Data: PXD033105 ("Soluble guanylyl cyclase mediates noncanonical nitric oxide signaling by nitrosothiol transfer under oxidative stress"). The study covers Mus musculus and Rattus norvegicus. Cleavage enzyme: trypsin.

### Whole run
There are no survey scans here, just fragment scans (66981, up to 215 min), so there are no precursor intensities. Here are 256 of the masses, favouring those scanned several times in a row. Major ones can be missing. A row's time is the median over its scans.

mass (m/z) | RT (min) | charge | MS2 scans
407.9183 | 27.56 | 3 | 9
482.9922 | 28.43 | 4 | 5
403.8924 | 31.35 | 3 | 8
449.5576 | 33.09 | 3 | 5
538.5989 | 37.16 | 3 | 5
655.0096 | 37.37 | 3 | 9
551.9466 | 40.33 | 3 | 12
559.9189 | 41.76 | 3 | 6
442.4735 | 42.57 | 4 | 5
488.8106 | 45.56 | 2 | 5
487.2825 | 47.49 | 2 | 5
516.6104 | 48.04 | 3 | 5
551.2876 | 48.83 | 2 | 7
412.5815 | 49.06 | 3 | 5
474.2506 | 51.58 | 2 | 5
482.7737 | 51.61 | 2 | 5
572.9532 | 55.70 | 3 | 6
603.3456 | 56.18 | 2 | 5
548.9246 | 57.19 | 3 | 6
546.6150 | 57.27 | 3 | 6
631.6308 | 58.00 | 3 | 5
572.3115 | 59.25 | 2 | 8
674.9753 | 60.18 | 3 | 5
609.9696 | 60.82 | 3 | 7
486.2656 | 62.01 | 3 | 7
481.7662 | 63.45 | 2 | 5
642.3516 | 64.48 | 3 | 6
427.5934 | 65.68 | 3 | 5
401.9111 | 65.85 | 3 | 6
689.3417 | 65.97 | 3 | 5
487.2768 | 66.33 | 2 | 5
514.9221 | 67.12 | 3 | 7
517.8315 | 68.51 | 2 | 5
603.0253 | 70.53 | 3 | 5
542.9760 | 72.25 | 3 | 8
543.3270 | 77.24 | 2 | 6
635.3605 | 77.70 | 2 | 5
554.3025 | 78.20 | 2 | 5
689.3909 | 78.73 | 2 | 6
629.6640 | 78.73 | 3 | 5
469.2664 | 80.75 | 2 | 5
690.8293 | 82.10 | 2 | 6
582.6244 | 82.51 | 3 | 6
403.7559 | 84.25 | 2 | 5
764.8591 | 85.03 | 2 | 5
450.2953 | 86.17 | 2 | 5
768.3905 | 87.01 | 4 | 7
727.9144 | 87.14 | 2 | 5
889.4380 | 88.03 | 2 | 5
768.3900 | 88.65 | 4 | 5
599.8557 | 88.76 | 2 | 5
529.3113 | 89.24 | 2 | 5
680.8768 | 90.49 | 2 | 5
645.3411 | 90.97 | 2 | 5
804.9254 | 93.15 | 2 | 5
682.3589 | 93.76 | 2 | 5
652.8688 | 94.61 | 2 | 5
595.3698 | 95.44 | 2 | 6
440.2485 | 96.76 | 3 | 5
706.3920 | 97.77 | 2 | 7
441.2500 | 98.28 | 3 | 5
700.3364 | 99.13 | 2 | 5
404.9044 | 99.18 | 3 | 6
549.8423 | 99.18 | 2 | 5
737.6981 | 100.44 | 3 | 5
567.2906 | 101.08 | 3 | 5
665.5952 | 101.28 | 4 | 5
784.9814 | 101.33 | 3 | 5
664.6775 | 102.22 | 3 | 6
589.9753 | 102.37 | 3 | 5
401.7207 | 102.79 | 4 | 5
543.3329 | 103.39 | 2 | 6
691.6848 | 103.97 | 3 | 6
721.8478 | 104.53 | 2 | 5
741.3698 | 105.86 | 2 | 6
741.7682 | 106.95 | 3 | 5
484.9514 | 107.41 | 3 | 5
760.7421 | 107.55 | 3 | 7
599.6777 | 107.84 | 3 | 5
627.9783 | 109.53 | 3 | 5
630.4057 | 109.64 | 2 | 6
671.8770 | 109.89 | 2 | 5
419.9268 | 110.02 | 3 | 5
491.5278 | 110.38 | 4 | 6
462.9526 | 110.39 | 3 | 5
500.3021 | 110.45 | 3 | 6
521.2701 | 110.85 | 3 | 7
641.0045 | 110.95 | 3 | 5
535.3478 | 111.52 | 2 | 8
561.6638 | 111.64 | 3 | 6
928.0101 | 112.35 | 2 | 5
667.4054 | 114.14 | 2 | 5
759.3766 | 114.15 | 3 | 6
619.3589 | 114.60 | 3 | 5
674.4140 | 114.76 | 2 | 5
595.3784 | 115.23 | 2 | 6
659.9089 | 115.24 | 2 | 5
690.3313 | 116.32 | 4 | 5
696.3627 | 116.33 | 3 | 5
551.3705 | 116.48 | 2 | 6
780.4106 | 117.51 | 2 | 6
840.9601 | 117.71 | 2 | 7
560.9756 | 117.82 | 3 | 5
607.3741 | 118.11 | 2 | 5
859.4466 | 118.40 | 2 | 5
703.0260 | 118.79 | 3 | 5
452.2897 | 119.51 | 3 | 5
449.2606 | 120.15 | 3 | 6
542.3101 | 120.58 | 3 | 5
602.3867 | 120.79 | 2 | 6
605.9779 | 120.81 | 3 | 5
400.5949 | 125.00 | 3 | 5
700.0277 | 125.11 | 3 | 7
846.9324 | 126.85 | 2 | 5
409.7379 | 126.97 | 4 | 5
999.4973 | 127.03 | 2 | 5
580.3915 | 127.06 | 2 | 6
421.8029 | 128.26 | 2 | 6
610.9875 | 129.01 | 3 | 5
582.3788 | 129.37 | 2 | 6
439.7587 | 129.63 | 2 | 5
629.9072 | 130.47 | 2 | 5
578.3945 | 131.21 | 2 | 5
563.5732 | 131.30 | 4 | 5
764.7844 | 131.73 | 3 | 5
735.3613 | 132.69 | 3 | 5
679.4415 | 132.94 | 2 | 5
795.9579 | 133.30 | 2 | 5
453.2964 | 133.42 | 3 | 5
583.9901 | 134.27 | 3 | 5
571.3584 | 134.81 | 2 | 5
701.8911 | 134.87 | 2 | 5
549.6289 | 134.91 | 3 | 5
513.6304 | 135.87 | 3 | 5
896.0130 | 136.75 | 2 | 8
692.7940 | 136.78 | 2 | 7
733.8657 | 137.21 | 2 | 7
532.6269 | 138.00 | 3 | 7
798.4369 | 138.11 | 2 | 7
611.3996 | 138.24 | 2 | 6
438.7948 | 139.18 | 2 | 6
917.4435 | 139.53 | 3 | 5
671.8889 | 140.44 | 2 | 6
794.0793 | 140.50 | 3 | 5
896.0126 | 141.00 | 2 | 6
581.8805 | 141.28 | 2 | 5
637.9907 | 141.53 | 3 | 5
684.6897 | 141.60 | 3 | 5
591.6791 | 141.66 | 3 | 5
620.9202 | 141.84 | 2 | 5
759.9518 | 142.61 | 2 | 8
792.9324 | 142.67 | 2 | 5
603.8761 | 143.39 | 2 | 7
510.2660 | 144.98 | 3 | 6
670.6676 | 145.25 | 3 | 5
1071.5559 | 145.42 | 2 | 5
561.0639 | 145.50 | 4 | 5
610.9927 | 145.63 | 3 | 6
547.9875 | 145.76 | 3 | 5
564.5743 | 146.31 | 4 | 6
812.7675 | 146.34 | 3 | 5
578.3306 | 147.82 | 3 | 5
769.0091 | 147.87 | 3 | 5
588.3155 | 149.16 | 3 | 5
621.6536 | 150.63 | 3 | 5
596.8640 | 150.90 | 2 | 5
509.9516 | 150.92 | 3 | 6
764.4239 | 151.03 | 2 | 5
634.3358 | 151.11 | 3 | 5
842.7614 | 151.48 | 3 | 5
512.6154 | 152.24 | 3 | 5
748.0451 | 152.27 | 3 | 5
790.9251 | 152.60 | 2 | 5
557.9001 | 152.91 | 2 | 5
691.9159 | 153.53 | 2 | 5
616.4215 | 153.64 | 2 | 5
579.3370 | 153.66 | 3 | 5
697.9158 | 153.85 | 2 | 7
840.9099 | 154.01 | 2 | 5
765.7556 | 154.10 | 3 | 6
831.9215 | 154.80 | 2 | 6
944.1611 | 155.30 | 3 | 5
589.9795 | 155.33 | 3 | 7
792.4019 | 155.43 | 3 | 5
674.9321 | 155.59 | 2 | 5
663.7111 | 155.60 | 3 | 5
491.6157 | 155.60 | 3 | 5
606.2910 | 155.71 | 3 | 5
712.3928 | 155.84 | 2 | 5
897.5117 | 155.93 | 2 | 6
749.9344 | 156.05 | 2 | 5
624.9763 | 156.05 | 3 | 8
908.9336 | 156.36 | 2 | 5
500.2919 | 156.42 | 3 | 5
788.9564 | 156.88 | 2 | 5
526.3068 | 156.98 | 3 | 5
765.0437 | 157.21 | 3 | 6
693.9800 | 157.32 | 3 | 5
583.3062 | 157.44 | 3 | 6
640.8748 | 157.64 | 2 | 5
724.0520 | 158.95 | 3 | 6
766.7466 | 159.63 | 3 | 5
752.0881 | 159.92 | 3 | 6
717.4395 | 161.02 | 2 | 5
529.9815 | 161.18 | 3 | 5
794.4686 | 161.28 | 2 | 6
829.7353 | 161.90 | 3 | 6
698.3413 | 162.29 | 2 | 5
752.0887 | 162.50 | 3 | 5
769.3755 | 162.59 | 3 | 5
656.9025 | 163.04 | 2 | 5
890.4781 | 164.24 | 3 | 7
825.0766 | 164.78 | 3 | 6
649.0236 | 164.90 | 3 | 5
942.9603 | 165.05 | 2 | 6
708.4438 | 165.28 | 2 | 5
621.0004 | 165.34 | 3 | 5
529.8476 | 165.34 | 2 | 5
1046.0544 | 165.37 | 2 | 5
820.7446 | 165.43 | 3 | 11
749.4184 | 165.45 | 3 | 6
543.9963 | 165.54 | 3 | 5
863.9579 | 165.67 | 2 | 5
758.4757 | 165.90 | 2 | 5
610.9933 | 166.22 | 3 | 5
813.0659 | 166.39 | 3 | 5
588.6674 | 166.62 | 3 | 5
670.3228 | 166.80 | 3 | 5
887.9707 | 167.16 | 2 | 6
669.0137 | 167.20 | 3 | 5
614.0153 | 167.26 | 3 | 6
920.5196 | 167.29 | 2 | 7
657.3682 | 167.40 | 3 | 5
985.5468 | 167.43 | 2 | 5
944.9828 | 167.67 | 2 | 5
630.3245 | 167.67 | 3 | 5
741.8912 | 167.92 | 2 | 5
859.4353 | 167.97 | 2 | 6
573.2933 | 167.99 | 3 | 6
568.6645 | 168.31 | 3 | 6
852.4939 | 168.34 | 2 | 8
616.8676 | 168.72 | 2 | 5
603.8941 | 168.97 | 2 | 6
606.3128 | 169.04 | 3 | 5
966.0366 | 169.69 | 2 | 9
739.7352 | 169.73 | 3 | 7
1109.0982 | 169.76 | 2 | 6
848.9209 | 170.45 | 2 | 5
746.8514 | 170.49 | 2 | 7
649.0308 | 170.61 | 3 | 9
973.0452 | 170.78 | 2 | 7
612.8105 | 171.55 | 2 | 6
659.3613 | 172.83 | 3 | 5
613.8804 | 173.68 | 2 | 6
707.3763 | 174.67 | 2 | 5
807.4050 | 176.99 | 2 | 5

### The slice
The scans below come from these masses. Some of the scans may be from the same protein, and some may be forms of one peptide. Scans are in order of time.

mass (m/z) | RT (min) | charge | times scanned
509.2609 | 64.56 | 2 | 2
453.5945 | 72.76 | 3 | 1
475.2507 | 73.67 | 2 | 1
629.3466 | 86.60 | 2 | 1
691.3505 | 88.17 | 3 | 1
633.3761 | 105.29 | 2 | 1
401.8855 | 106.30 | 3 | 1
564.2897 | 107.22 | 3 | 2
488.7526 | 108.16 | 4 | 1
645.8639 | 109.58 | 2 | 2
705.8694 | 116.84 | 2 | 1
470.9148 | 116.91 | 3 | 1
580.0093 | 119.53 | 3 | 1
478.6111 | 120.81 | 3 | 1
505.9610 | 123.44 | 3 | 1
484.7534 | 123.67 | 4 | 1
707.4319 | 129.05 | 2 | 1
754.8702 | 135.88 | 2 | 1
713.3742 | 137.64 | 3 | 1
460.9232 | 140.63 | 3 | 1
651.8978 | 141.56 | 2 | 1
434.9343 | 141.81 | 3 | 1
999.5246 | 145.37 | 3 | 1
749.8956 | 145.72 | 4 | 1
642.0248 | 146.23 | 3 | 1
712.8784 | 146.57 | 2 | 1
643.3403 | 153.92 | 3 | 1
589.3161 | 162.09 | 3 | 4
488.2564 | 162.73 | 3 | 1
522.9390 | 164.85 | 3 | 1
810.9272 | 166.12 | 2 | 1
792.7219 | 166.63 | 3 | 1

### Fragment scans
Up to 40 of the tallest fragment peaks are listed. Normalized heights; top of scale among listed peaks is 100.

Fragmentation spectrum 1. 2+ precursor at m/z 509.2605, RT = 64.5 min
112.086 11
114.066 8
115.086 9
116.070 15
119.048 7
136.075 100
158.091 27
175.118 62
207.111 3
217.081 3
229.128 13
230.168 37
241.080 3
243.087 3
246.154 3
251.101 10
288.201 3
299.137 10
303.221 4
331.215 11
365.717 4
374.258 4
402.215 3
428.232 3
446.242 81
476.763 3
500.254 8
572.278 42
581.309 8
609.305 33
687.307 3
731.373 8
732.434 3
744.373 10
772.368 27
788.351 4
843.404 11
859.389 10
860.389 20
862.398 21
Rank 1: [TMT6plex]-TDDPQGR
P(correct): 0.45
Lower-ranked matches: none in contention
Source protein: a variant or close relative of DNA damage-binding protein 1 (Ddb1, Q9ESW0, Rattus norvegicus), if the peptide is right
Fragment assignments: 112.086 = imm R-NH3; 158.091 = y1-NH3; 175.118 = y1; 229.128 = y4++; 230.168 = cleaved tag; 303.221 = a1; 331.215 = b1; 428.232 = b2-H2O; 446.242 = b2; 500.254 = parent-H2O++; 572.278 = y5; 687.307 = y6; 843.404 = b6

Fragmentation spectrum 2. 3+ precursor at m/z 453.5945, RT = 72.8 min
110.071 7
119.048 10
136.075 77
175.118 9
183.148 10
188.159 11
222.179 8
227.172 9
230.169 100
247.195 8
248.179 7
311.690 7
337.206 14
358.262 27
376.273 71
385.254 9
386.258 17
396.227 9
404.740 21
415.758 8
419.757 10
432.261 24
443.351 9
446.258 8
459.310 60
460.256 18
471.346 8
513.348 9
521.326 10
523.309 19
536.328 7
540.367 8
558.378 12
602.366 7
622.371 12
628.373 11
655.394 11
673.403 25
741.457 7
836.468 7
Rank 1: unknown

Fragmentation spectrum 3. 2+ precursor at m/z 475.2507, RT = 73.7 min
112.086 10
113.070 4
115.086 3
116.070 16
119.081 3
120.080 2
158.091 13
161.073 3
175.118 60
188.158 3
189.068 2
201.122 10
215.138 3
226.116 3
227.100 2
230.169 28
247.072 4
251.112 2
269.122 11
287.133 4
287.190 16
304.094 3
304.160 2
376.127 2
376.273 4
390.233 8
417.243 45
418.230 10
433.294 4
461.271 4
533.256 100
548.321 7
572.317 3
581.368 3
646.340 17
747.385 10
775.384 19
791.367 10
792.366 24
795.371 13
Rank 1: [Acetyl]-TEFILER
P(correct): 0.35
Lower-ranked matches: none in contention
Source protein: Zinc finger protein 431 like, pseudogene 8 (Znf431l-ps8, A0A8I6AMX7, Rattus norvegicus), if the peptide is right
Fragment assignments: 112.086 = imm R-NH3; 116.070 = a1; 120.080 = imm F; 158.091 = y1-NH3; 175.118 = y1; 287.133 = y2-NH3; 304.160 = y2; 417.243 = y3; 533.256 = b4; 646.340 = b5; 747.385 = a6; 775.384 = b6

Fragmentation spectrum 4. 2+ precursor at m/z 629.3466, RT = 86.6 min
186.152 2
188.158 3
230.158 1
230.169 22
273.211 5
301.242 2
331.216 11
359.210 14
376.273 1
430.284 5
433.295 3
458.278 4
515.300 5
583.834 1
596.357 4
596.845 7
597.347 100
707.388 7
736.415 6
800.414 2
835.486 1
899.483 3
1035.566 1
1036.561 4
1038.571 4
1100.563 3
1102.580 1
Rank 1: [TMT6plex]-EVGM[Oxidation]YGK[TMT6plex]
P(correct): 0.99
Lower-ranked matches: none in contention
Source protein: DNA damage-binding protein 1 (Ddb1, Q9ESW0, Rattus norvegicus)
Fragment assignments: 230.169 = cleaved tag; 331.216 = a1; 359.210 = b1; 376.273 = y1; 430.284 = a2; 433.295 = y2; 458.278 = b2; 515.300 = b3; 596.357 = y3; 597.347 = parent-CH4SO++; 736.415 = y5-CH4SO; 800.414 = y5; 835.486 = y6-CH4SO; 899.483 = y6

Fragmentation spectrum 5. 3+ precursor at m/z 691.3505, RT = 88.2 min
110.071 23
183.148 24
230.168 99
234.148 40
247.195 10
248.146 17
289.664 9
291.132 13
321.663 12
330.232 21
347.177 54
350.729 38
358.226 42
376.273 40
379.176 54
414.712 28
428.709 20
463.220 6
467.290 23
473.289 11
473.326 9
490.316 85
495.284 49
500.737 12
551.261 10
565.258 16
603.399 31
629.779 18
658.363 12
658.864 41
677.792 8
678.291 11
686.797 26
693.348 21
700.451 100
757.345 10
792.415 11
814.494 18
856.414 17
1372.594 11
Rank 1: [TMT6plex]-QHM[Oxidation]DVSGEENPLNK[TMT6plex]
P(correct): 0.99
Lower-ranked matches: none in contention
Source protein: Aminopeptidase B (Rnpep, O09175, Rattus norvegicus)
Fragment assignments: 110.071 = imm H; 230.168 = cleaved tag; 248.146 = b2++; 321.663 = b3++; 330.232 = a1; 350.729 = y4++; 358.226 = b1; 376.273 = y1; 379.176 = b4++; 428.709 = b5++; 463.220 = b6-H2O++; 467.290 = a2; 473.289 = y2-NH3; 490.316 = y2; 495.284 = b2; 500.737 = b7++; 565.258 = b8++; 603.399 = y3; 629.779 = b9++; 677.792 = b10-H2O++; 678.291 = b10-NH3++; 686.797 = b10++; 693.348 = b4-CH4SO; 700.451 = y4; 757.345 = b4; 792.415 = b5-CH4SO; 814.494 = y5; 856.414 = b5; 1372.594 = b10

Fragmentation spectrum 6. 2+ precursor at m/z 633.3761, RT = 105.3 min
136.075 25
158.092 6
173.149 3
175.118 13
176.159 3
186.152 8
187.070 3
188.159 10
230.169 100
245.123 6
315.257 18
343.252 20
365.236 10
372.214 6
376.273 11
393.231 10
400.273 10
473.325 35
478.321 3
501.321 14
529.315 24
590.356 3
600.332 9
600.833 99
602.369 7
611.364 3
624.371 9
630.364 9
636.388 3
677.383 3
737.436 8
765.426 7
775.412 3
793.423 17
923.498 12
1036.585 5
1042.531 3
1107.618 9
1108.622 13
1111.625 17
Rank 1: [TMT6plex]-LGETYPK[TMT6plex]
P(correct): 0.99
Lower-ranked matches: none in contention
Source protein: Aminopeptidase B (Rnpep, O09175, Rattus norvegicus)
Fragment assignments: 136.075 = imm Y; 230.169 = cleaved tag; 315.257 = a1; 343.252 = b1; 376.273 = y1; 400.273 = b2; 473.325 = y2; 501.321 = a3; 529.315 = b3; 602.369 = a4; 624.371 = parent-H2O++; 630.364 = b4; 636.388 = y3; 737.436 = y4; 765.426 = a5; 775.412 = b5-H2O; 793.423 = b5; 923.498 = y6

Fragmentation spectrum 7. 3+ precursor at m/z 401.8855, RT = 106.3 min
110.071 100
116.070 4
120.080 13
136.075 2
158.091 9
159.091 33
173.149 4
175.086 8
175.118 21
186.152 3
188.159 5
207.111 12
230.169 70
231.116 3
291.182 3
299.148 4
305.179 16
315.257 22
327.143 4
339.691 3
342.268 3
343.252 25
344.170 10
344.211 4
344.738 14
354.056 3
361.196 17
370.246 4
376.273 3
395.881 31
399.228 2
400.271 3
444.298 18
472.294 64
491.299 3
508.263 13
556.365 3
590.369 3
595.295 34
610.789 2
Rank 1: [TMT6plex]-IEHSFWR
P(correct): 0.99
Lower-ranked matches: none in contention
Source protein: DNA damage-binding protein 1 (Ddb1, Q9ESW0, Rattus norvegicus)
Fragment assignments: 110.071 = imm H; 120.080 = imm F; 158.091 = y1-NH3; 159.091 = imm W; 175.118 = y1; 230.169 = cleaved tag; 305.179 = b3++; 315.257 = a1; 339.691 = b4-H2O++; 343.252 = b1; 344.170 = y2-NH3; 361.196 = y2; 395.881 = parent-H2O+++; 444.298 = a2; 472.294 = b2; 508.263 = y3; 595.295 = y4

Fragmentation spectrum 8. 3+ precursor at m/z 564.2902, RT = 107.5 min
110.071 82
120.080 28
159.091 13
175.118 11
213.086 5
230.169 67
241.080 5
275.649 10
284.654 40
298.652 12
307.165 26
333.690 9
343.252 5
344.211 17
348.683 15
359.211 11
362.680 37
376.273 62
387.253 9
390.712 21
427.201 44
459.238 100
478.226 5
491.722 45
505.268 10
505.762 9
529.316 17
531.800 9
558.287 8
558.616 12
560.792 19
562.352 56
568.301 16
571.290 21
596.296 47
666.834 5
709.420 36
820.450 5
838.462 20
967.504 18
Rank 1: [TMT6plex]-NDHQEEFWK[TMT6plex]
P(correct): 0.99
Lower-ranked matches: none in contention
Source protein: Aminopeptidase B (Rnpep, O09175, Rattus norvegicus)
Fragment assignments: 110.071 = imm H; 120.080 = imm F; 159.091 = imm W; 230.169 = cleaved tag; 298.652 = b3++; 344.211 = b1; 362.680 = b4++; 376.273 = y1; 427.201 = b5++; 459.238 = b2; 491.722 = b6++; 558.287 = parent-H2O+++; 558.616 = parent-NH3+++; 562.352 = y2; 568.301 = a3; 596.296 = b3; 709.420 = y3; 820.450 = y4-H2O; 838.462 = y4; 967.504 = y5

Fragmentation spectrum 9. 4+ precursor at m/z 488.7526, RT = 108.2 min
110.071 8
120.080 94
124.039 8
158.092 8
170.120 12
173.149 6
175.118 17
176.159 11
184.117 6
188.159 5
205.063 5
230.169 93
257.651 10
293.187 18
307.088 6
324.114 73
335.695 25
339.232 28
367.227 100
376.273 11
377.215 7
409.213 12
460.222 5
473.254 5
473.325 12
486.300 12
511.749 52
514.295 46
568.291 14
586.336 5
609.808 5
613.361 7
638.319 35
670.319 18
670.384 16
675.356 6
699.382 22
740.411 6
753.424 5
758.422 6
Rank 1: [TMT6plex]-HFVGM[Oxidation]LPEK[TMT6plex]DC[Methylthio]R
P(correct): 0.99
Lower-ranked matches: none in contention
Source protein: Destrin (Dstn, Q7M0E3, Rattus norvegicus)
Fragment assignments: 110.071 = imm H; 120.080 = imm F; 158.092 = y1-NH3; 175.118 = y1; 184.117 = b1++; 205.063 = int. GM[Oxidation]; 230.169 = cleaved tag; 257.651 = b2++; 307.088 = y2-NH3; 324.114 = y2; 335.695 = b4++; 339.232 = a1; 367.227 = b1; 409.213 = b5++; 486.300 = a2; 511.749 = y6++; 514.295 = b2; 568.291 = y7++; 613.361 = b3; 638.319 = y9-CH4SO++; 670.319 = y9++; 670.384 = b4; 699.382 = int. PEK[TMT6plex]D; 753.424 = b5-CH4SO

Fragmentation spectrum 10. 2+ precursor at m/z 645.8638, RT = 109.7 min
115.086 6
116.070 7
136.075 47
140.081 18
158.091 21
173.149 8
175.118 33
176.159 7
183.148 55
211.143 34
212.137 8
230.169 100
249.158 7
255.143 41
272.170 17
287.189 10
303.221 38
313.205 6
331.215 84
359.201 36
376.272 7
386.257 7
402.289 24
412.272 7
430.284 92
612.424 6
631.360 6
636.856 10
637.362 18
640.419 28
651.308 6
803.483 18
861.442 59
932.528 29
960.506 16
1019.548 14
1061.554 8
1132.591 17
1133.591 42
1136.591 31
Rank 1: [TMT6plex]-TVPLYESPR
P(correct): 0.50
Lower-ranked matches: [TMT6plex]-TVPIYESPR, probability 0.50
Leucine and isoleucine cannot be told apart here.
Source protein: DNA damage-binding protein 1 (Ddb1, Q9ESW0, Rattus norvegicus)
Fragment assignments (top candidate): 136.075 = imm Y; 158.091 = y1-NH3; 175.118 = y1; 183.148 = int. PL-CO; 211.143 = int. PL; 230.169 = cleaved tag; 255.143 = y2-NH3; 272.170 = y2; 303.221 = a1; 331.215 = b1; 359.201 = y3; 402.289 = a2; 412.272 = b2-H2O; 430.284 = b2; 612.424 = a4; 636.856 = parent-H2O++; 640.419 = b4; 651.308 = y5; 803.483 = b5; 861.442 = y7; 932.528 = b6; 960.506 = y8; 1019.548 = b7

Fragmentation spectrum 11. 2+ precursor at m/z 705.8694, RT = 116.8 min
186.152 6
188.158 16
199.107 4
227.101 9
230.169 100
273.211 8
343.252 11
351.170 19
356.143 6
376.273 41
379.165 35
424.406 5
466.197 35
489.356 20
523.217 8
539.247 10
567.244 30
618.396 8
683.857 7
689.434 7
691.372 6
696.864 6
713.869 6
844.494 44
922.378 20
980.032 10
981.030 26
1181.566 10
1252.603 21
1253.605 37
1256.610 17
Rank 1: [TMT6plex]-C[Methylthio]STPEEIK[TMT6plex]
P(correct): 0.99
Lower-ranked matches: none in contention
Source protein: Destrin (Dstn, Q7M0E3, Rattus norvegicus)
Fragment assignments: 199.107 = int. TP; 227.101 = int. PE; 230.169 = cleaved tag; 351.170 = a1; 356.143 = int. PEE; 376.273 = y1; 379.165 = b1; 466.197 = b2; 489.356 = y2; 539.247 = a3; 567.244 = b3; 618.396 = y3; 696.864 = parent-H2O++; 844.494 = y5; 922.378 = b6

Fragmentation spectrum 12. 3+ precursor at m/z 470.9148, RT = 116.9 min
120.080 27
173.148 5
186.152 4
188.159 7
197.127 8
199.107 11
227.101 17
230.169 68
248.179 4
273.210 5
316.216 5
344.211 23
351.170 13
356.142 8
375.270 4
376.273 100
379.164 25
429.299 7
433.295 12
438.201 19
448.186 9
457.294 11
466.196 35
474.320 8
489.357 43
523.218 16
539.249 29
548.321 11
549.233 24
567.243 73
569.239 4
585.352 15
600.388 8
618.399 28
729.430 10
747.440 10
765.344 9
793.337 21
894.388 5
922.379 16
The same neutral mass as scan 11, at another charge and at about the same time. Shared peaks include that scan's b1, b2, b3, b6, y1, y2 and y3.
Rank 1: [TMT6plex]-C[Methylthio]STPEEIK[TMT6plex]
P(correct): 0.99
Lower-ranked matches: none in contention
Source protein: Destrin (Dstn, Q7M0E3, Rattus norvegicus)
Fragment assignments: 199.107 = int. TP; 227.101 = int. PE; 230.169 = cleaved tag; 351.170 = a1; 356.142 = int. PEE; 376.273 = y1; 379.164 = b1; 438.201 = a2; 448.186 = b2-H2O; 466.196 = b2; 489.357 = y2; 539.249 = a3; 549.233 = b3-H2O; 567.243 = b3; 600.388 = y3-H2O; 618.399 = y3; 729.430 = y4-H2O; 747.440 = y4; 765.344 = a5; 793.337 = b5; 894.388 = a6; 922.379 = b6

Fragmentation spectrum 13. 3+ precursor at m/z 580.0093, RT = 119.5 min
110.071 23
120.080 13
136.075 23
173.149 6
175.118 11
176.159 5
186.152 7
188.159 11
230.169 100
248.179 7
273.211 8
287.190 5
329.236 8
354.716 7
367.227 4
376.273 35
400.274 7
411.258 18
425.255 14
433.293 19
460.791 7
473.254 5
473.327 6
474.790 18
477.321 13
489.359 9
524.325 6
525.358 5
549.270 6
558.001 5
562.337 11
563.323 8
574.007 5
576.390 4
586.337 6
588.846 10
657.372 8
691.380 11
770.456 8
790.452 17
Rank 1: [TMT6plex]-K[TMT6plex]C[Methylthio]IVVEEGK[TMT6plex]
P(correct): 0.99
Lower-ranked matches: none in contention
Source protein: Destrin (Dstn, Q7M0E3, Rattus norvegicus)
Fragment assignments: 230.169 = cleaved tag; 376.273 = y1; 425.255 = b3++; 433.293 = y2; 474.790 = b4++; 524.325 = b5++; 562.337 = y3; 574.007 = parent-H2O+++; 588.846 = b6++; 691.380 = y4; 790.452 = y5

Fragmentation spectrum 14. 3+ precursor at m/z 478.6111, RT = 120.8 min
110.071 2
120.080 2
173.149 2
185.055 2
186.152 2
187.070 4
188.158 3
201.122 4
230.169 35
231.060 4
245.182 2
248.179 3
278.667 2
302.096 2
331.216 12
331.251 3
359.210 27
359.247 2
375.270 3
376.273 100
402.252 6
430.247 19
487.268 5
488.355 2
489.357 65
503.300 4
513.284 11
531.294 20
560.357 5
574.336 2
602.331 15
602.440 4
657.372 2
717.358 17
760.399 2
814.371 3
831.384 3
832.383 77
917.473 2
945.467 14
Rank 1: [TMT6plex]-EATADDLIK[TMT6plex]
P(correct): 0.99
Lower-ranked matches: none in contention
Source protein: DNA damage-binding protein 1 (Ddb1, Q9ESW0, Rattus norvegicus)
Fragment assignments: 187.070 = int. AD; 230.169 = cleaved tag; 231.060 = int. DD; 245.182 = y2++; 302.096 = int. ADD; 331.216 = a1; 359.210 = b1; 359.247 = y1-NH3; 376.273 = y1; 402.252 = a2; 430.247 = b2; 489.357 = y2; 503.300 = a3; 513.284 = b3-H2O; 531.294 = b3; 574.336 = a4; 602.331 = b4; 602.440 = y3; 717.358 = b5; 814.371 = b6-H2O; 832.383 = b6; 917.473 = a7; 945.467 = b7

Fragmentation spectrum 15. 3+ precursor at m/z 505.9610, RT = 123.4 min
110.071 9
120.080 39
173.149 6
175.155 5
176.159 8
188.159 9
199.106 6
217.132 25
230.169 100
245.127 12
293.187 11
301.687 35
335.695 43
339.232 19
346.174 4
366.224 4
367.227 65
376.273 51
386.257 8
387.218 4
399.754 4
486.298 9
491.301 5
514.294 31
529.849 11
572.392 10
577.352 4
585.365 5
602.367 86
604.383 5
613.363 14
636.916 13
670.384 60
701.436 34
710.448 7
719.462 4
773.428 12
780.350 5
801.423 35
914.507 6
Relative to scan 9, this peptide measures about 436.12 Da lighter. The peaks in common include that scan's b1, b2, b3, b4 and b4++.
Rank 1: [TMT6plex]-HFVGMLPEK[TMT6plex]
P(correct): 0.99
Lower-ranked matches: none in contention
Source protein: Destrin (Dstn, Q7M0E3, Rattus norvegicus)
Fragment assignments: 110.071 = imm H; 120.080 = imm F; 230.169 = cleaved tag; 301.687 = y3++; 335.695 = b4++; 339.232 = a1; 367.227 = b1; 376.273 = y1; 486.298 = a2; 514.294 = b2; 585.365 = a3; 602.367 = y3; 613.363 = b3; 670.384 = b4; 773.428 = a5; 801.423 = b5; 914.507 = b6

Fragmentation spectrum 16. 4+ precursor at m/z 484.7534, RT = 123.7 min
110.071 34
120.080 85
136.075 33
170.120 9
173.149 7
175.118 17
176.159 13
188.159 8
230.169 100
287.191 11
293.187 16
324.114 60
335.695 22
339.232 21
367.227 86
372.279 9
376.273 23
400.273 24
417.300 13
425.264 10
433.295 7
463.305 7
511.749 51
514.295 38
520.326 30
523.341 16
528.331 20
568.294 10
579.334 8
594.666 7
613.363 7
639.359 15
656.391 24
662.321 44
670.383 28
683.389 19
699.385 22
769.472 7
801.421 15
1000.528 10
Relative to scan 9, this peptide measures about 16.00 Da lighter. Shared peaks include scan 9's b2, b3, b4, b4++, y1, y2, y6++ and y7++. Moved by the same mass, divided by the ion's charge: that scan's y9++ to 662.321.
Rank 1: [TMT6plex]-HFVGMLPEK[TMT6plex]DC[Methylthio]R
P(correct): 0.99
Lower-ranked matches: none in contention
Source protein: Destrin (Dstn, Q7M0E3, Rattus norvegicus)
Fragment assignments: 110.071 = imm H; 120.080 = imm F; 175.118 = y1; 230.169 = cleaved tag; 324.114 = y2; 335.695 = b4++; 339.232 = a1; 367.227 = b1; 511.749 = y6++; 514.295 = b2; 568.294 = y7++; 613.363 = b3; 662.321 = y9++; 670.383 = b4; 699.385 = int. PEK[TMT6plex]D; 801.421 = b5

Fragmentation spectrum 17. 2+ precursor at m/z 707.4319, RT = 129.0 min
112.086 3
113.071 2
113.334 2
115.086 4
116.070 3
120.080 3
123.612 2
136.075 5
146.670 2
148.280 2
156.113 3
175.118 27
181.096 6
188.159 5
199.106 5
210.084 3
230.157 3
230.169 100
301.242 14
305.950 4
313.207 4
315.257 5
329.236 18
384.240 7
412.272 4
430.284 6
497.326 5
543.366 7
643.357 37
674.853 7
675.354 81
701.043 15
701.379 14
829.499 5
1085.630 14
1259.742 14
Rank 1: [TMT6plex]-VTLGTQPTVLR
P(correct): 0.75
Lower-ranked matches: none in contention
Source protein: DNA damage-binding protein 1 (Ddb1, Q9ESW0, Rattus norvegicus), if the peptide is right
Fragment assignments: 112.086 = imm R-NH3; 175.118 = y1; 230.169 = cleaved tag; 301.242 = a1; 329.236 = b1; 412.272 = b2-H2O; 430.284 = b2; 543.366 = b3; 829.499 = b6; 1085.630 = y10

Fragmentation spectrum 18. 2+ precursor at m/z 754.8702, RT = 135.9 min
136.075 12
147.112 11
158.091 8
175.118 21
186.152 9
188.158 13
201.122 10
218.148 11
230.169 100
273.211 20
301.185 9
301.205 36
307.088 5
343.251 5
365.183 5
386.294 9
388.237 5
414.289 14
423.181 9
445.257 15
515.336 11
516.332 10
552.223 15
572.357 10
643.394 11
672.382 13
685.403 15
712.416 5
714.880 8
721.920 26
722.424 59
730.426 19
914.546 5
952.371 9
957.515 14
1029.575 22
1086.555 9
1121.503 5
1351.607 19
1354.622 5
Rank 1: [TMT6plex]-ASGVQVADEVC[Methylthio]R
P(correct): 0.99
Lower-ranked matches: none in contention
Source protein: Destrin (Dstn, Q7M0E3, Rattus norvegicus)
Fragment assignments: 158.091 = y1-NH3; 175.118 = y1; 230.169 = cleaved tag; 273.211 = a1; 301.205 = b1; 307.088 = y2-NH3; 388.237 = b2; 423.181 = y3; 445.257 = b3; 552.223 = y4; 672.382 = b5; 957.515 = b8; 1086.555 = b9; 1121.503 = y10

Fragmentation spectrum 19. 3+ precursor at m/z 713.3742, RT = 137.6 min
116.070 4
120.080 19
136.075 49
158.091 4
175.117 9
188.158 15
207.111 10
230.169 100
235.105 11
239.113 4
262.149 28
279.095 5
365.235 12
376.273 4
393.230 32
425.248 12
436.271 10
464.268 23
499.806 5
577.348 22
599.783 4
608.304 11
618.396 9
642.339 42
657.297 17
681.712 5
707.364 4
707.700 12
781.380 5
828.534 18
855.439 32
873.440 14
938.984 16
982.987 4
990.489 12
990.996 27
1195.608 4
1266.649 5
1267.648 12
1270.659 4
Rank 1: [TMT6plex]-YALYDASFETK[TMT6plex]ESR
P(correct): 0.99
Lower-ranked matches: none in contention
Source protein: Destrin (Dstn, Q7M0E3, Rattus norvegicus)
Fragment assignments: 120.080 = imm F; 136.075 = imm Y; 158.091 = y1-NH3; 175.117 = y1; 207.111 = int. SF-CO; 230.169 = cleaved tag; 235.105 = int. SF; 262.149 = y2; 279.095 = int. YD; 365.235 = a1; 393.230 = b1; 425.248 = y5++; 436.271 = a2; 464.268 = b2; 577.348 = b3; 642.339 = y9++; 707.364 = parent-H2O+++; 707.700 = parent-NH3+++; 781.380 = y11++; 855.439 = b5; 873.440 = y13++; 938.984 = b12++; 1195.608 = y8-NH3; 1266.649 = y9-NH3

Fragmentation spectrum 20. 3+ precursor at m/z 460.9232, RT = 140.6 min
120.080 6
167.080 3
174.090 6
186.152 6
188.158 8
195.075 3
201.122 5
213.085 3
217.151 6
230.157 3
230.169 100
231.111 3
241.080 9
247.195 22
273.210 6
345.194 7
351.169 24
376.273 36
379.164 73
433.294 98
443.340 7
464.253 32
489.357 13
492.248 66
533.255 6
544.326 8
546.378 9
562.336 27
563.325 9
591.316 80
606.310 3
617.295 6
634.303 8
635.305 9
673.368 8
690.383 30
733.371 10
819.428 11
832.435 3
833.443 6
Relative to scan 13, the neutral mass is about 357.26 Da lighter. Shared peaks include scan 13's y1, y2 and y3.
Rank 1: [TMT6plex]-C[Methylthio]IVVEEGK[TMT6plex]
P(correct): 0.99
Lower-ranked matches: none in contention
Source protein: Destrin (Dstn, Q7M0E3, Rattus norvegicus)
Fragment assignments: 217.151 = y2++; 230.169 = cleaved tag; 351.169 = a1; 376.273 = y1; 379.164 = b1; 433.294 = y2; 464.253 = a2; 492.248 = b2; 544.326 = y3-H2O; 562.336 = y3; 563.325 = a3; 591.316 = b3; 673.368 = y4-H2O; 690.383 = b4; 819.428 = b5

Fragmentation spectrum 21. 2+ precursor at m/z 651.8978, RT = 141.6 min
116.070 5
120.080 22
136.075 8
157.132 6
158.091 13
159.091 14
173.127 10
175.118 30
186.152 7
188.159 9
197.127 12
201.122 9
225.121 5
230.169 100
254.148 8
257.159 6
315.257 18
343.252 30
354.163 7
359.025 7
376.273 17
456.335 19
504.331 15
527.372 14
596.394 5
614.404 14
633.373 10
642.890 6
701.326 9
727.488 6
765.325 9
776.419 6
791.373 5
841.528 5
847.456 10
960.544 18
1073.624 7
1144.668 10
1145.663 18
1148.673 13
Rank 1: [TMT6plex]-LLASINSTVR
P(correct): 0.99
Lower-ranked matches: none in contention
Source protein: DNA damage-binding protein 1 (Ddb1, Q9ESW0, Rattus norvegicus)
Fragment assignments: 158.091 = y1-NH3; 175.118 = y1; 230.169 = cleaved tag; 257.159 = y2-NH3; 315.257 = a1; 343.252 = b1; 456.335 = b2; 527.372 = b3; 596.394 = b4-H2O; 614.404 = b4; 642.890 = parent-H2O++; 727.488 = b5; 776.419 = y7; 841.528 = b6; 847.456 = y8; 960.544 = y9

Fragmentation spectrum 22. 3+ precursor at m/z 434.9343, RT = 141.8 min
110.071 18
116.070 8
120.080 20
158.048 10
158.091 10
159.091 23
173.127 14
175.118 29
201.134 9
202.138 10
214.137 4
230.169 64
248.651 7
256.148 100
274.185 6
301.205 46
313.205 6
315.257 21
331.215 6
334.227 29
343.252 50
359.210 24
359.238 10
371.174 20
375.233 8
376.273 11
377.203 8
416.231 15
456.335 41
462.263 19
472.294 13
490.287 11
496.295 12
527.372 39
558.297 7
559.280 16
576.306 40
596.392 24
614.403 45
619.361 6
Same neutral mass as scan 21, in a different charge state and at about the same time. Recurring here: scan 21's b1, b2, b3, b4 and y1.
Rank 1: [TMT6plex]-LLASINSTVR
P(correct): 0.99
Lower-ranked matches: none in contention
Source protein: DNA damage-binding protein 1 (Ddb1, Q9ESW0, Rattus norvegicus)
Fragment assignments: 158.091 = y1-NH3; 175.118 = y1; 230.169 = cleaved tag; 274.185 = y2; 315.257 = a1; 343.252 = b1; 375.233 = y3; 456.335 = b2; 462.263 = y4; 527.372 = b3; 558.297 = y5-H2O; 559.280 = y5-NH3; 576.306 = y5; 596.392 = b4-H2O; 614.403 = b4

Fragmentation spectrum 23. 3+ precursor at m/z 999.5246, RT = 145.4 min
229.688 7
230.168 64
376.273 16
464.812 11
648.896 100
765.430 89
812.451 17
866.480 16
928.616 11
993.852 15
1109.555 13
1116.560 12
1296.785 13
Rank 1: [TMT6plex]-VK[TMT6plex]IEPGVDPDDTYNETPYEK[TMT6plex]
P(correct): 0.90
Lower-ranked matches: none in contention
Source protein: Aminopeptidase B (Rnpep, O09175, Rattus norvegicus)
Fragment assignments: 230.168 = cleaved tag; 376.273 = y1; 464.812 = b4++; 648.896 = b8++; 765.430 = y4; 812.451 = b11++; 866.480 = y5; 928.616 = b4; 993.852 = parent-NH3+++; 1109.555 = y7; 1116.560 = b16++; 1296.785 = b8

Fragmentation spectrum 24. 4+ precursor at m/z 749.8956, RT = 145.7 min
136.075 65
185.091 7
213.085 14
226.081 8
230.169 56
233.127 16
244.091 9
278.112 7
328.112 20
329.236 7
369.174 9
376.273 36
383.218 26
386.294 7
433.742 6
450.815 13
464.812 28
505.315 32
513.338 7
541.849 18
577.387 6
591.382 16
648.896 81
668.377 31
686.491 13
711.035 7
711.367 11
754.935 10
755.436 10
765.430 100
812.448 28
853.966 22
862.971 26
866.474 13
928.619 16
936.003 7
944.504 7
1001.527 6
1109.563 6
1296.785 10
Same neutral mass as scan 23, at another charge and at about the same time. Recurring here: that scan's b4++, b8, b8++, b11++, y1, y4, y5 and y7.
Rank 1: [TMT6plex]-VK[TMT6plex]IEPGVDPDDTYNETPYEK[TMT6plex]
P(correct): 0.99
Lower-ranked matches: none in contention
Source protein: Aminopeptidase B (Rnpep, O09175, Rattus norvegicus)
Fragment assignments: 136.075 = imm Y; 185.091 = int. DP-CO; 213.085 = int. DP; 226.081 = int. NE-H2O; 230.169 = cleaved tag; 244.091 = int. NE; 278.112 = int. YN; 328.112 = int. DPD; 329.236 = b1; 369.174 = int. PGVD; 376.273 = y1; 383.218 = y4++; 433.742 = y5++; 464.812 = b4++; 505.315 = y2; 513.338 = b5++; 541.849 = b6++; 591.382 = b7++; 648.896 = b8++; 668.377 = y3; 686.491 = b2; 754.935 = b10++; 755.436 = b10++ 13C; 765.430 = y4; 812.448 = b11++; 853.966 = b12-H2O++; 862.971 = b12++; 866.474 = y5; 928.619 = b4; 944.504 = b13++; 1001.527 = b14++; 1109.563 = y7; 1296.785 = b8

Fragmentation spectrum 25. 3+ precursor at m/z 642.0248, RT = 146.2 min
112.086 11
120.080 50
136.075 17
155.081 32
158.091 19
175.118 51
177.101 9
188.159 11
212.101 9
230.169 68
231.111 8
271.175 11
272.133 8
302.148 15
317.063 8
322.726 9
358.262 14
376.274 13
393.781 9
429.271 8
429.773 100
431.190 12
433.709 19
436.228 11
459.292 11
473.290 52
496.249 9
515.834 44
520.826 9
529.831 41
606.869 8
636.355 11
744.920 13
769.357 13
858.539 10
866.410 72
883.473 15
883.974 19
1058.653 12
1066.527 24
Rank 1: [TMT6plex]-K[TMT6plex]GVDSIPGFEFNR
P(correct): 0.99
Lower-ranked matches: none in contention
Source protein: Aminopeptidase B (Rnpep, O09175, Rattus norvegicus)
Fragment assignments: 112.086 = imm R-NH3; 120.080 = imm F; 155.081 = int. PG; 158.091 = y1-NH3; 175.118 = y1; 230.169 = cleaved tag; 272.133 = y2-NH3; 302.148 = int. PGF; 322.726 = b2++; 429.773 = b4++; 431.190 = int. PGFE; 433.709 = y7++; 436.228 = y3; 473.290 = b5++; 520.826 = b6-H2O++; 529.831 = b6++; 606.869 = b8++; 744.920 = b10++; 769.357 = y6; 858.539 = b4; 866.410 = y7; 1058.653 = b6; 1066.527 = y9

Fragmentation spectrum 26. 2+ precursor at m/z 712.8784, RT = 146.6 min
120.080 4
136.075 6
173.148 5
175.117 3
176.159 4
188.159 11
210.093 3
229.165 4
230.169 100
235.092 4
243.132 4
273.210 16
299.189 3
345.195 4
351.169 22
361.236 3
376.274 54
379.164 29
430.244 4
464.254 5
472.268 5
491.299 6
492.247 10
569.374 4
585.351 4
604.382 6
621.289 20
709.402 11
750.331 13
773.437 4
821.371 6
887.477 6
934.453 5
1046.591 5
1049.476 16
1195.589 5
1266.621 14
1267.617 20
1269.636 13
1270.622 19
Rank 1: [TMT6plex]-C[Methylthio]IEEAIDK[TMT6plex]
P(correct): 0.99
Lower-ranked matches: none in contention
Source protein: Glutamine synthetase (Glul, P09606, Rattus norvegicus)
Fragment assignments: 230.169 = cleaved tag; 243.132 = int. IE; 351.169 = a1; 376.274 = y1; 379.164 = b1; 464.254 = a2; 491.299 = y2; 492.247 = b2; 604.382 = y3; 621.289 = b3; 750.331 = b4; 821.371 = b5; 934.453 = b6; 1046.591 = y7; 1049.476 = b7

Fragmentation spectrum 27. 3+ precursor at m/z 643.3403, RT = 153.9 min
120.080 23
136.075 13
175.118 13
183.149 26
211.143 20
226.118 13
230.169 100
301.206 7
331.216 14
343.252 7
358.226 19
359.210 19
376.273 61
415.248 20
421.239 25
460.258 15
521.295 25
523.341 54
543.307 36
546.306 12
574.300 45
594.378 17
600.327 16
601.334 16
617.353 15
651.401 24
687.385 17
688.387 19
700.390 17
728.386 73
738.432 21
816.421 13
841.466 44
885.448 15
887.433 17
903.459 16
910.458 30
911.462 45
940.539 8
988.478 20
Rank 1: [TMT6plex]-QGQGQLVTC[Methylthio]SGAFK[TMT6plex]
P(correct): 0.99
Lower-ranked matches: none in contention
Source protein: DNA damage-binding protein 1 (Ddb1, Q9ESW0, Rattus norvegicus)
Fragment assignments: 120.080 = imm F; 230.169 = cleaved tag; 358.226 = b1; 376.273 = y1; 415.248 = b2; 523.341 = y2; 543.307 = b3; 594.378 = y3; 600.327 = b4; 651.401 = y4; 700.390 = a5; 728.386 = b5; 738.432 = y5; 841.466 = b6; 887.433 = y6; 940.539 = b7; 988.478 = y7

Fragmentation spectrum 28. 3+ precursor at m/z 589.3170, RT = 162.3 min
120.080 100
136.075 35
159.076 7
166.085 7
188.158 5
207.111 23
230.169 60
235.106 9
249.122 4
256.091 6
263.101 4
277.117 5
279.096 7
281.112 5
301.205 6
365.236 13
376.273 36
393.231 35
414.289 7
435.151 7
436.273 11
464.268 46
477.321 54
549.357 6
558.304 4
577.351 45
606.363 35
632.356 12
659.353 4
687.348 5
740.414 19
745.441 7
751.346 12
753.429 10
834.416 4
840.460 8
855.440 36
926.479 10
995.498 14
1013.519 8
Against scan 19, this peptide measures about 372.17 Da lighter. Shared peaks include that scan's b1, b2, b3 and b5.
Rank 1: [TMT6plex]-YALYDASFETK[TMT6plex]
P(correct): 0.99
Lower-ranked matches: none in contention
Source protein: Destrin (Dstn, Q7M0E3, Rattus norvegicus)
Fragment assignments: 120.080 = imm F; 136.075 = imm Y; 159.076 = int. AS; 207.111 = int. SF-CO; 230.169 = cleaved tag; 235.106 = int. SF; 249.122 = int. FE-CO; 277.117 = int. FE; 279.096 = int. YD; 365.236 = a1; 376.273 = y1; 393.231 = b1; 436.273 = a2; 464.268 = b2; 477.321 = y2; 549.357 = a3; 577.351 = b3; 606.363 = y3; 740.414 = b4; 753.429 = y4; 840.460 = y5; 855.440 = b5; 926.479 = b6; 995.498 = b7-H2O

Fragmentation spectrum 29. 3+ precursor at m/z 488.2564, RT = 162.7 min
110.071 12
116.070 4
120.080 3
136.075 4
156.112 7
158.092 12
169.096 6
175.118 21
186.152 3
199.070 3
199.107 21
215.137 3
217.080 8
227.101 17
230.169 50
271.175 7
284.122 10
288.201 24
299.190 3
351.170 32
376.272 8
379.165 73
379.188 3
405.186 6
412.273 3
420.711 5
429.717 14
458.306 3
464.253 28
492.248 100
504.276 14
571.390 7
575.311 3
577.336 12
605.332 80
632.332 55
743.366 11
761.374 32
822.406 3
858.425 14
Rank 1: [TMT6plex]-C[Methylthio]LLPEGASELR
P(correct): 0.99
Lower-ranked matches: none in contention
Source protein: Aminopeptidase B (Rnpep, O09175, Rattus norvegicus)
Fragment assignments: 158.092 = y1-NH3; 175.118 = y1; 199.070 = int. SE-H2O; 199.107 = int. PE-CO; 217.080 = int. SE; 227.101 = int. PE; 230.169 = cleaved tag; 271.175 = y2-NH3; 284.122 = int. PEG; 288.201 = y2; 351.170 = a1; 379.165 = b1; 420.711 = y8-H2O++; 429.717 = y8++; 464.253 = a2; 492.248 = b2; 504.276 = y4; 575.311 = y5; 577.336 = a3; 605.332 = b3; 632.332 = y6; 743.366 = y7-H2O; 761.374 = y7; 858.425 = y8

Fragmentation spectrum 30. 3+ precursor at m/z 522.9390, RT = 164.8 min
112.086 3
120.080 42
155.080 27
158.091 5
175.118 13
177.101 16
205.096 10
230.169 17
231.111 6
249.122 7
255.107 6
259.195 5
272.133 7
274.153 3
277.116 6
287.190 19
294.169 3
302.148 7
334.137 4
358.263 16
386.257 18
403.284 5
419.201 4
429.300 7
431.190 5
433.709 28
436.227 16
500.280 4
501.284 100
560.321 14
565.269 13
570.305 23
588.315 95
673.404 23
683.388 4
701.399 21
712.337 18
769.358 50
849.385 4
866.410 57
Compared with scan 25, the neutral mass is about 357.26 Da lighter. The peaks in common include that scan's y1, y3, y6, y7 and y7++. Shifted by that mass: scan 25's b4 to 501.284 (b3 here), b6 to 701.399 (b5 here).
Rank 1: [TMT6plex]-GVDSIPGFEFNR
P(correct): 0.99
Lower-ranked matches: none in contention
Source protein: Aminopeptidase B (Rnpep, O09175, Rattus norvegicus)
Fragment assignments: 112.086 = imm R-NH3; 120.080 = imm F; 155.080 = int. PG; 158.091 = y1-NH3; 175.118 = y1; 177.101 = int. GF-CO; 205.096 = int. GF; 230.169 = cleaved tag; 249.122 = int. FE-CO; 259.195 = a1; 272.133 = y2-NH3; 277.116 = int. FE; 287.190 = b1; 302.148 = int. PGF; 334.137 = int. GFE; 358.263 = a2; 386.257 = b2; 419.201 = y3-NH3; 431.190 = int. PGFE; 433.709 = y7++; 436.227 = y3; 501.284 = b3; 560.321 = a4; 565.269 = y4; 570.305 = b4-H2O; 588.315 = b4; 673.404 = a5; 683.388 = b5-H2O; 701.399 = b5; 712.337 = y5; 769.358 = y6; 849.385 = y7-NH3; 866.410 = y7

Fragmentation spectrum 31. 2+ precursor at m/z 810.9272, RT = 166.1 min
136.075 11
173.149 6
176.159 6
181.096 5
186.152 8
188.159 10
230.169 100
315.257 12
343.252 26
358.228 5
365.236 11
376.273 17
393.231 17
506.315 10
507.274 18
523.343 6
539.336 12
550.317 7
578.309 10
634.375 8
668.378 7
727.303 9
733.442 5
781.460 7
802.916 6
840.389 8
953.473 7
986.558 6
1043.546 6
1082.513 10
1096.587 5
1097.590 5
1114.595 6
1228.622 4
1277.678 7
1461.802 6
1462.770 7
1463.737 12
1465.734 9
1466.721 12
Rank 1: [TMT6plex]-YNAC[Methylthio]ILEYK[TMT6plex]
P(correct): 0.99
Lower-ranked matches: none in contention
Source protein: DNA damage-binding protein 1 (Ddb1, Q9ESW0, Rattus norvegicus)
Fragment assignments: 136.075 = imm Y; 230.169 = cleaved tag; 365.236 = a1; 376.273 = y1; 393.231 = b1; 507.274 = b2; 539.336 = y2; 550.317 = a3; 578.309 = b3; 668.378 = y3; 727.303 = b4; 781.460 = y4; 840.389 = b5; 953.473 = b6; 1043.546 = y6; 1082.513 = b7; 1228.622 = y8

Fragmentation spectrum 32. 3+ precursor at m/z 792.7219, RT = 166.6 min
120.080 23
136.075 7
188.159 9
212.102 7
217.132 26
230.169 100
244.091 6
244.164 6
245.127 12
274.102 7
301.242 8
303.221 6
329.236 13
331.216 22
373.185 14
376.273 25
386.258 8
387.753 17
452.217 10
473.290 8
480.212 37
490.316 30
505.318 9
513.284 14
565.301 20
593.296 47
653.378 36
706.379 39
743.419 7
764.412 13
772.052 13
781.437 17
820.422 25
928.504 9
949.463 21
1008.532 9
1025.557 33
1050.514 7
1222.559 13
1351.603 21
Rank 1: [TMT6plex]-TC[Methylthio]LLNETGDEPFQYK[TMT6plex]N
P(correct): 0.99
Lower-ranked matches: none in contention
Source protein: Glutamine synthetase (Glul, P09606, Rattus norvegicus)
Fragment assignments: 120.080 = imm F; 136.075 = imm Y; 217.132 = int. PF-CO; 230.169 = cleaved tag; 244.091 = int. NE; 245.127 = int. PF; 274.102 = int. TGD; 303.221 = a1; 331.216 = b1; 373.185 = int. PFQ; 452.217 = a2; 473.290 = y2-NH3; 480.212 = b2; 490.316 = y2; 513.284 = y6++; 565.301 = a3; 593.296 = b3; 653.378 = y3; 706.379 = b4; 764.412 = y4-NH3; 781.437 = y4; 820.422 = b5; 928.504 = y5; 949.463 = b6; 1008.532 = y6-NH3; 1025.557 = y6; 1050.514 = b7; 1222.559 = b9; 1351.603 = b10

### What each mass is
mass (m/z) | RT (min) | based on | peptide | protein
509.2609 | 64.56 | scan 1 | [TMT6plex]-TDDPQGR (only a guess) | a variant or close relative of Ddb1, if the peptide is right
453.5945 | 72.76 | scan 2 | unassigned | -
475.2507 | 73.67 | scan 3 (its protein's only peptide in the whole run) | [Acetyl]-TEFILER (only a guess) | Znf431l-ps8, if the peptide is right (rests on one peptide)
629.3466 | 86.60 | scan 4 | [TMT6plex]-EVGM[Oxidation]YGK[TMT6plex] | Ddb1
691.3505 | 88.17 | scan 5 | [TMT6plex]-QHM[Oxidation]DVSGEENPLNK[TMT6plex] | Rnpep
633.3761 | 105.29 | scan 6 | [TMT6plex]-LGETYPK[TMT6plex] | Rnpep
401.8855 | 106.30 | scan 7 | [TMT6plex]-IEHSFWR | Ddb1
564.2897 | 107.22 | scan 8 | [TMT6plex]-NDHQEEFWK[TMT6plex] | Rnpep
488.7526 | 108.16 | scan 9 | [TMT6plex]-HFVGM[Oxidation]LPEK[TMT6plex]DC[Methylthio]R | Dstn
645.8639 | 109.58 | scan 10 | [TMT6plex]-TVPLYESPR (I or L uncertain) | Ddb1
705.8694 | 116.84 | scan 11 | [TMT6plex]-C[Methylthio]STPEEIK[TMT6plex] | Dstn
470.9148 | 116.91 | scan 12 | [TMT6plex]-C[Methylthio]STPEEIK[TMT6plex] | Dstn
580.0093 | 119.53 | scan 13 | [TMT6plex]-K[TMT6plex]C[Methylthio]IVVEEGK[TMT6plex] | Dstn
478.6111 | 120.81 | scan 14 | [TMT6plex]-EATADDLIK[TMT6plex] | Ddb1
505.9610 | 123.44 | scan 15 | [TMT6plex]-HFVGMLPEK[TMT6plex] | Dstn
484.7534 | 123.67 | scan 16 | [TMT6plex]-HFVGMLPEK[TMT6plex]DC[Methylthio]R | Dstn
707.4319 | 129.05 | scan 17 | [TMT6plex]-VTLGTQPTVLR (uncertain) | Ddb1, if the peptide is right
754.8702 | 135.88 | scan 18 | [TMT6plex]-ASGVQVADEVC[Methylthio]R | Dstn
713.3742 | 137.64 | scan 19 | [TMT6plex]-YALYDASFETK[TMT6plex]ESR | Dstn
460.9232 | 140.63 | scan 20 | [TMT6plex]-C[Methylthio]IVVEEGK[TMT6plex] | Dstn
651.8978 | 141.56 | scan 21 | [TMT6plex]-LLASINSTVR | Ddb1
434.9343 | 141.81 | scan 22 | [TMT6plex]-LLASINSTVR | Ddb1
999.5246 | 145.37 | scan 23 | [TMT6plex]-VK[TMT6plex]IEPGVDPDDTYNETPYEK[TMT6plex] | Rnpep
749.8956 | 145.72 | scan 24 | [TMT6plex]-VK[TMT6plex]IEPGVDPDDTYNETPYEK[TMT6plex] | Rnpep
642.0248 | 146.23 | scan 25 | [TMT6plex]-K[TMT6plex]GVDSIPGFEFNR | Rnpep
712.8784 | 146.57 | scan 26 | [TMT6plex]-C[Methylthio]IEEAIDK[TMT6plex] | Glul
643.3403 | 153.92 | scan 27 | [TMT6plex]-QGQGQLVTC[Methylthio]SGAFK[TMT6plex] | Ddb1
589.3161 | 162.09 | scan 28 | [TMT6plex]-YALYDASFETK[TMT6plex] | Dstn
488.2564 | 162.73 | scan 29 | [TMT6plex]-C[Methylthio]LLPEGASELR | Rnpep
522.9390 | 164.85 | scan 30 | [TMT6plex]-GVDSIPGFEFNR | Rnpep
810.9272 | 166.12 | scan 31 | [TMT6plex]-YNAC[Methylthio]ILEYK[TMT6plex] | Ddb1
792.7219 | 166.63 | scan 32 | [TMT6plex]-TC[Methylthio]LLNETGDEPFQYK[TMT6plex]N | Glul

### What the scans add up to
- Scans 4, 7, 10, 14, 21, 22, 27 and 31: 7 peptides of DNA damage-binding protein 1 (Ddb1, Q9ESW0, Rattus norvegicus). These scans cover residues 54-60, 84-92, 370-383, 714-722, 880-889, 1068-1074 and 1123-1131 of its 1140 residues. Scans 1 and 17 may belong here too.
- Scans 5, 6, 8, 23, 24, 25, 29 and 30: 7 peptides of Aminopeptidase B (Rnpep, O09175, Rattus norvegicus). These scans cover residues 69-79, 381-394, 397-416, 469-481, 556-562 and 582-590 of its 650 residues.
- Scans 9, 11, 12, 13, 15, 16, 18, 19, 20 and 28: 8 peptides of Destrin (Dstn, Q7M0E3, Rattus norvegicus). These scans cover residues 2-13, 23-30, 45-53 and 70-95 of its 165 residues.
- Scans 26 and 32: 2 peptides of Glutamine synthetase (Glul, P09606, Rattus norvegicus). These scans cover residues 269-276 and 358-373 of its 373 residues.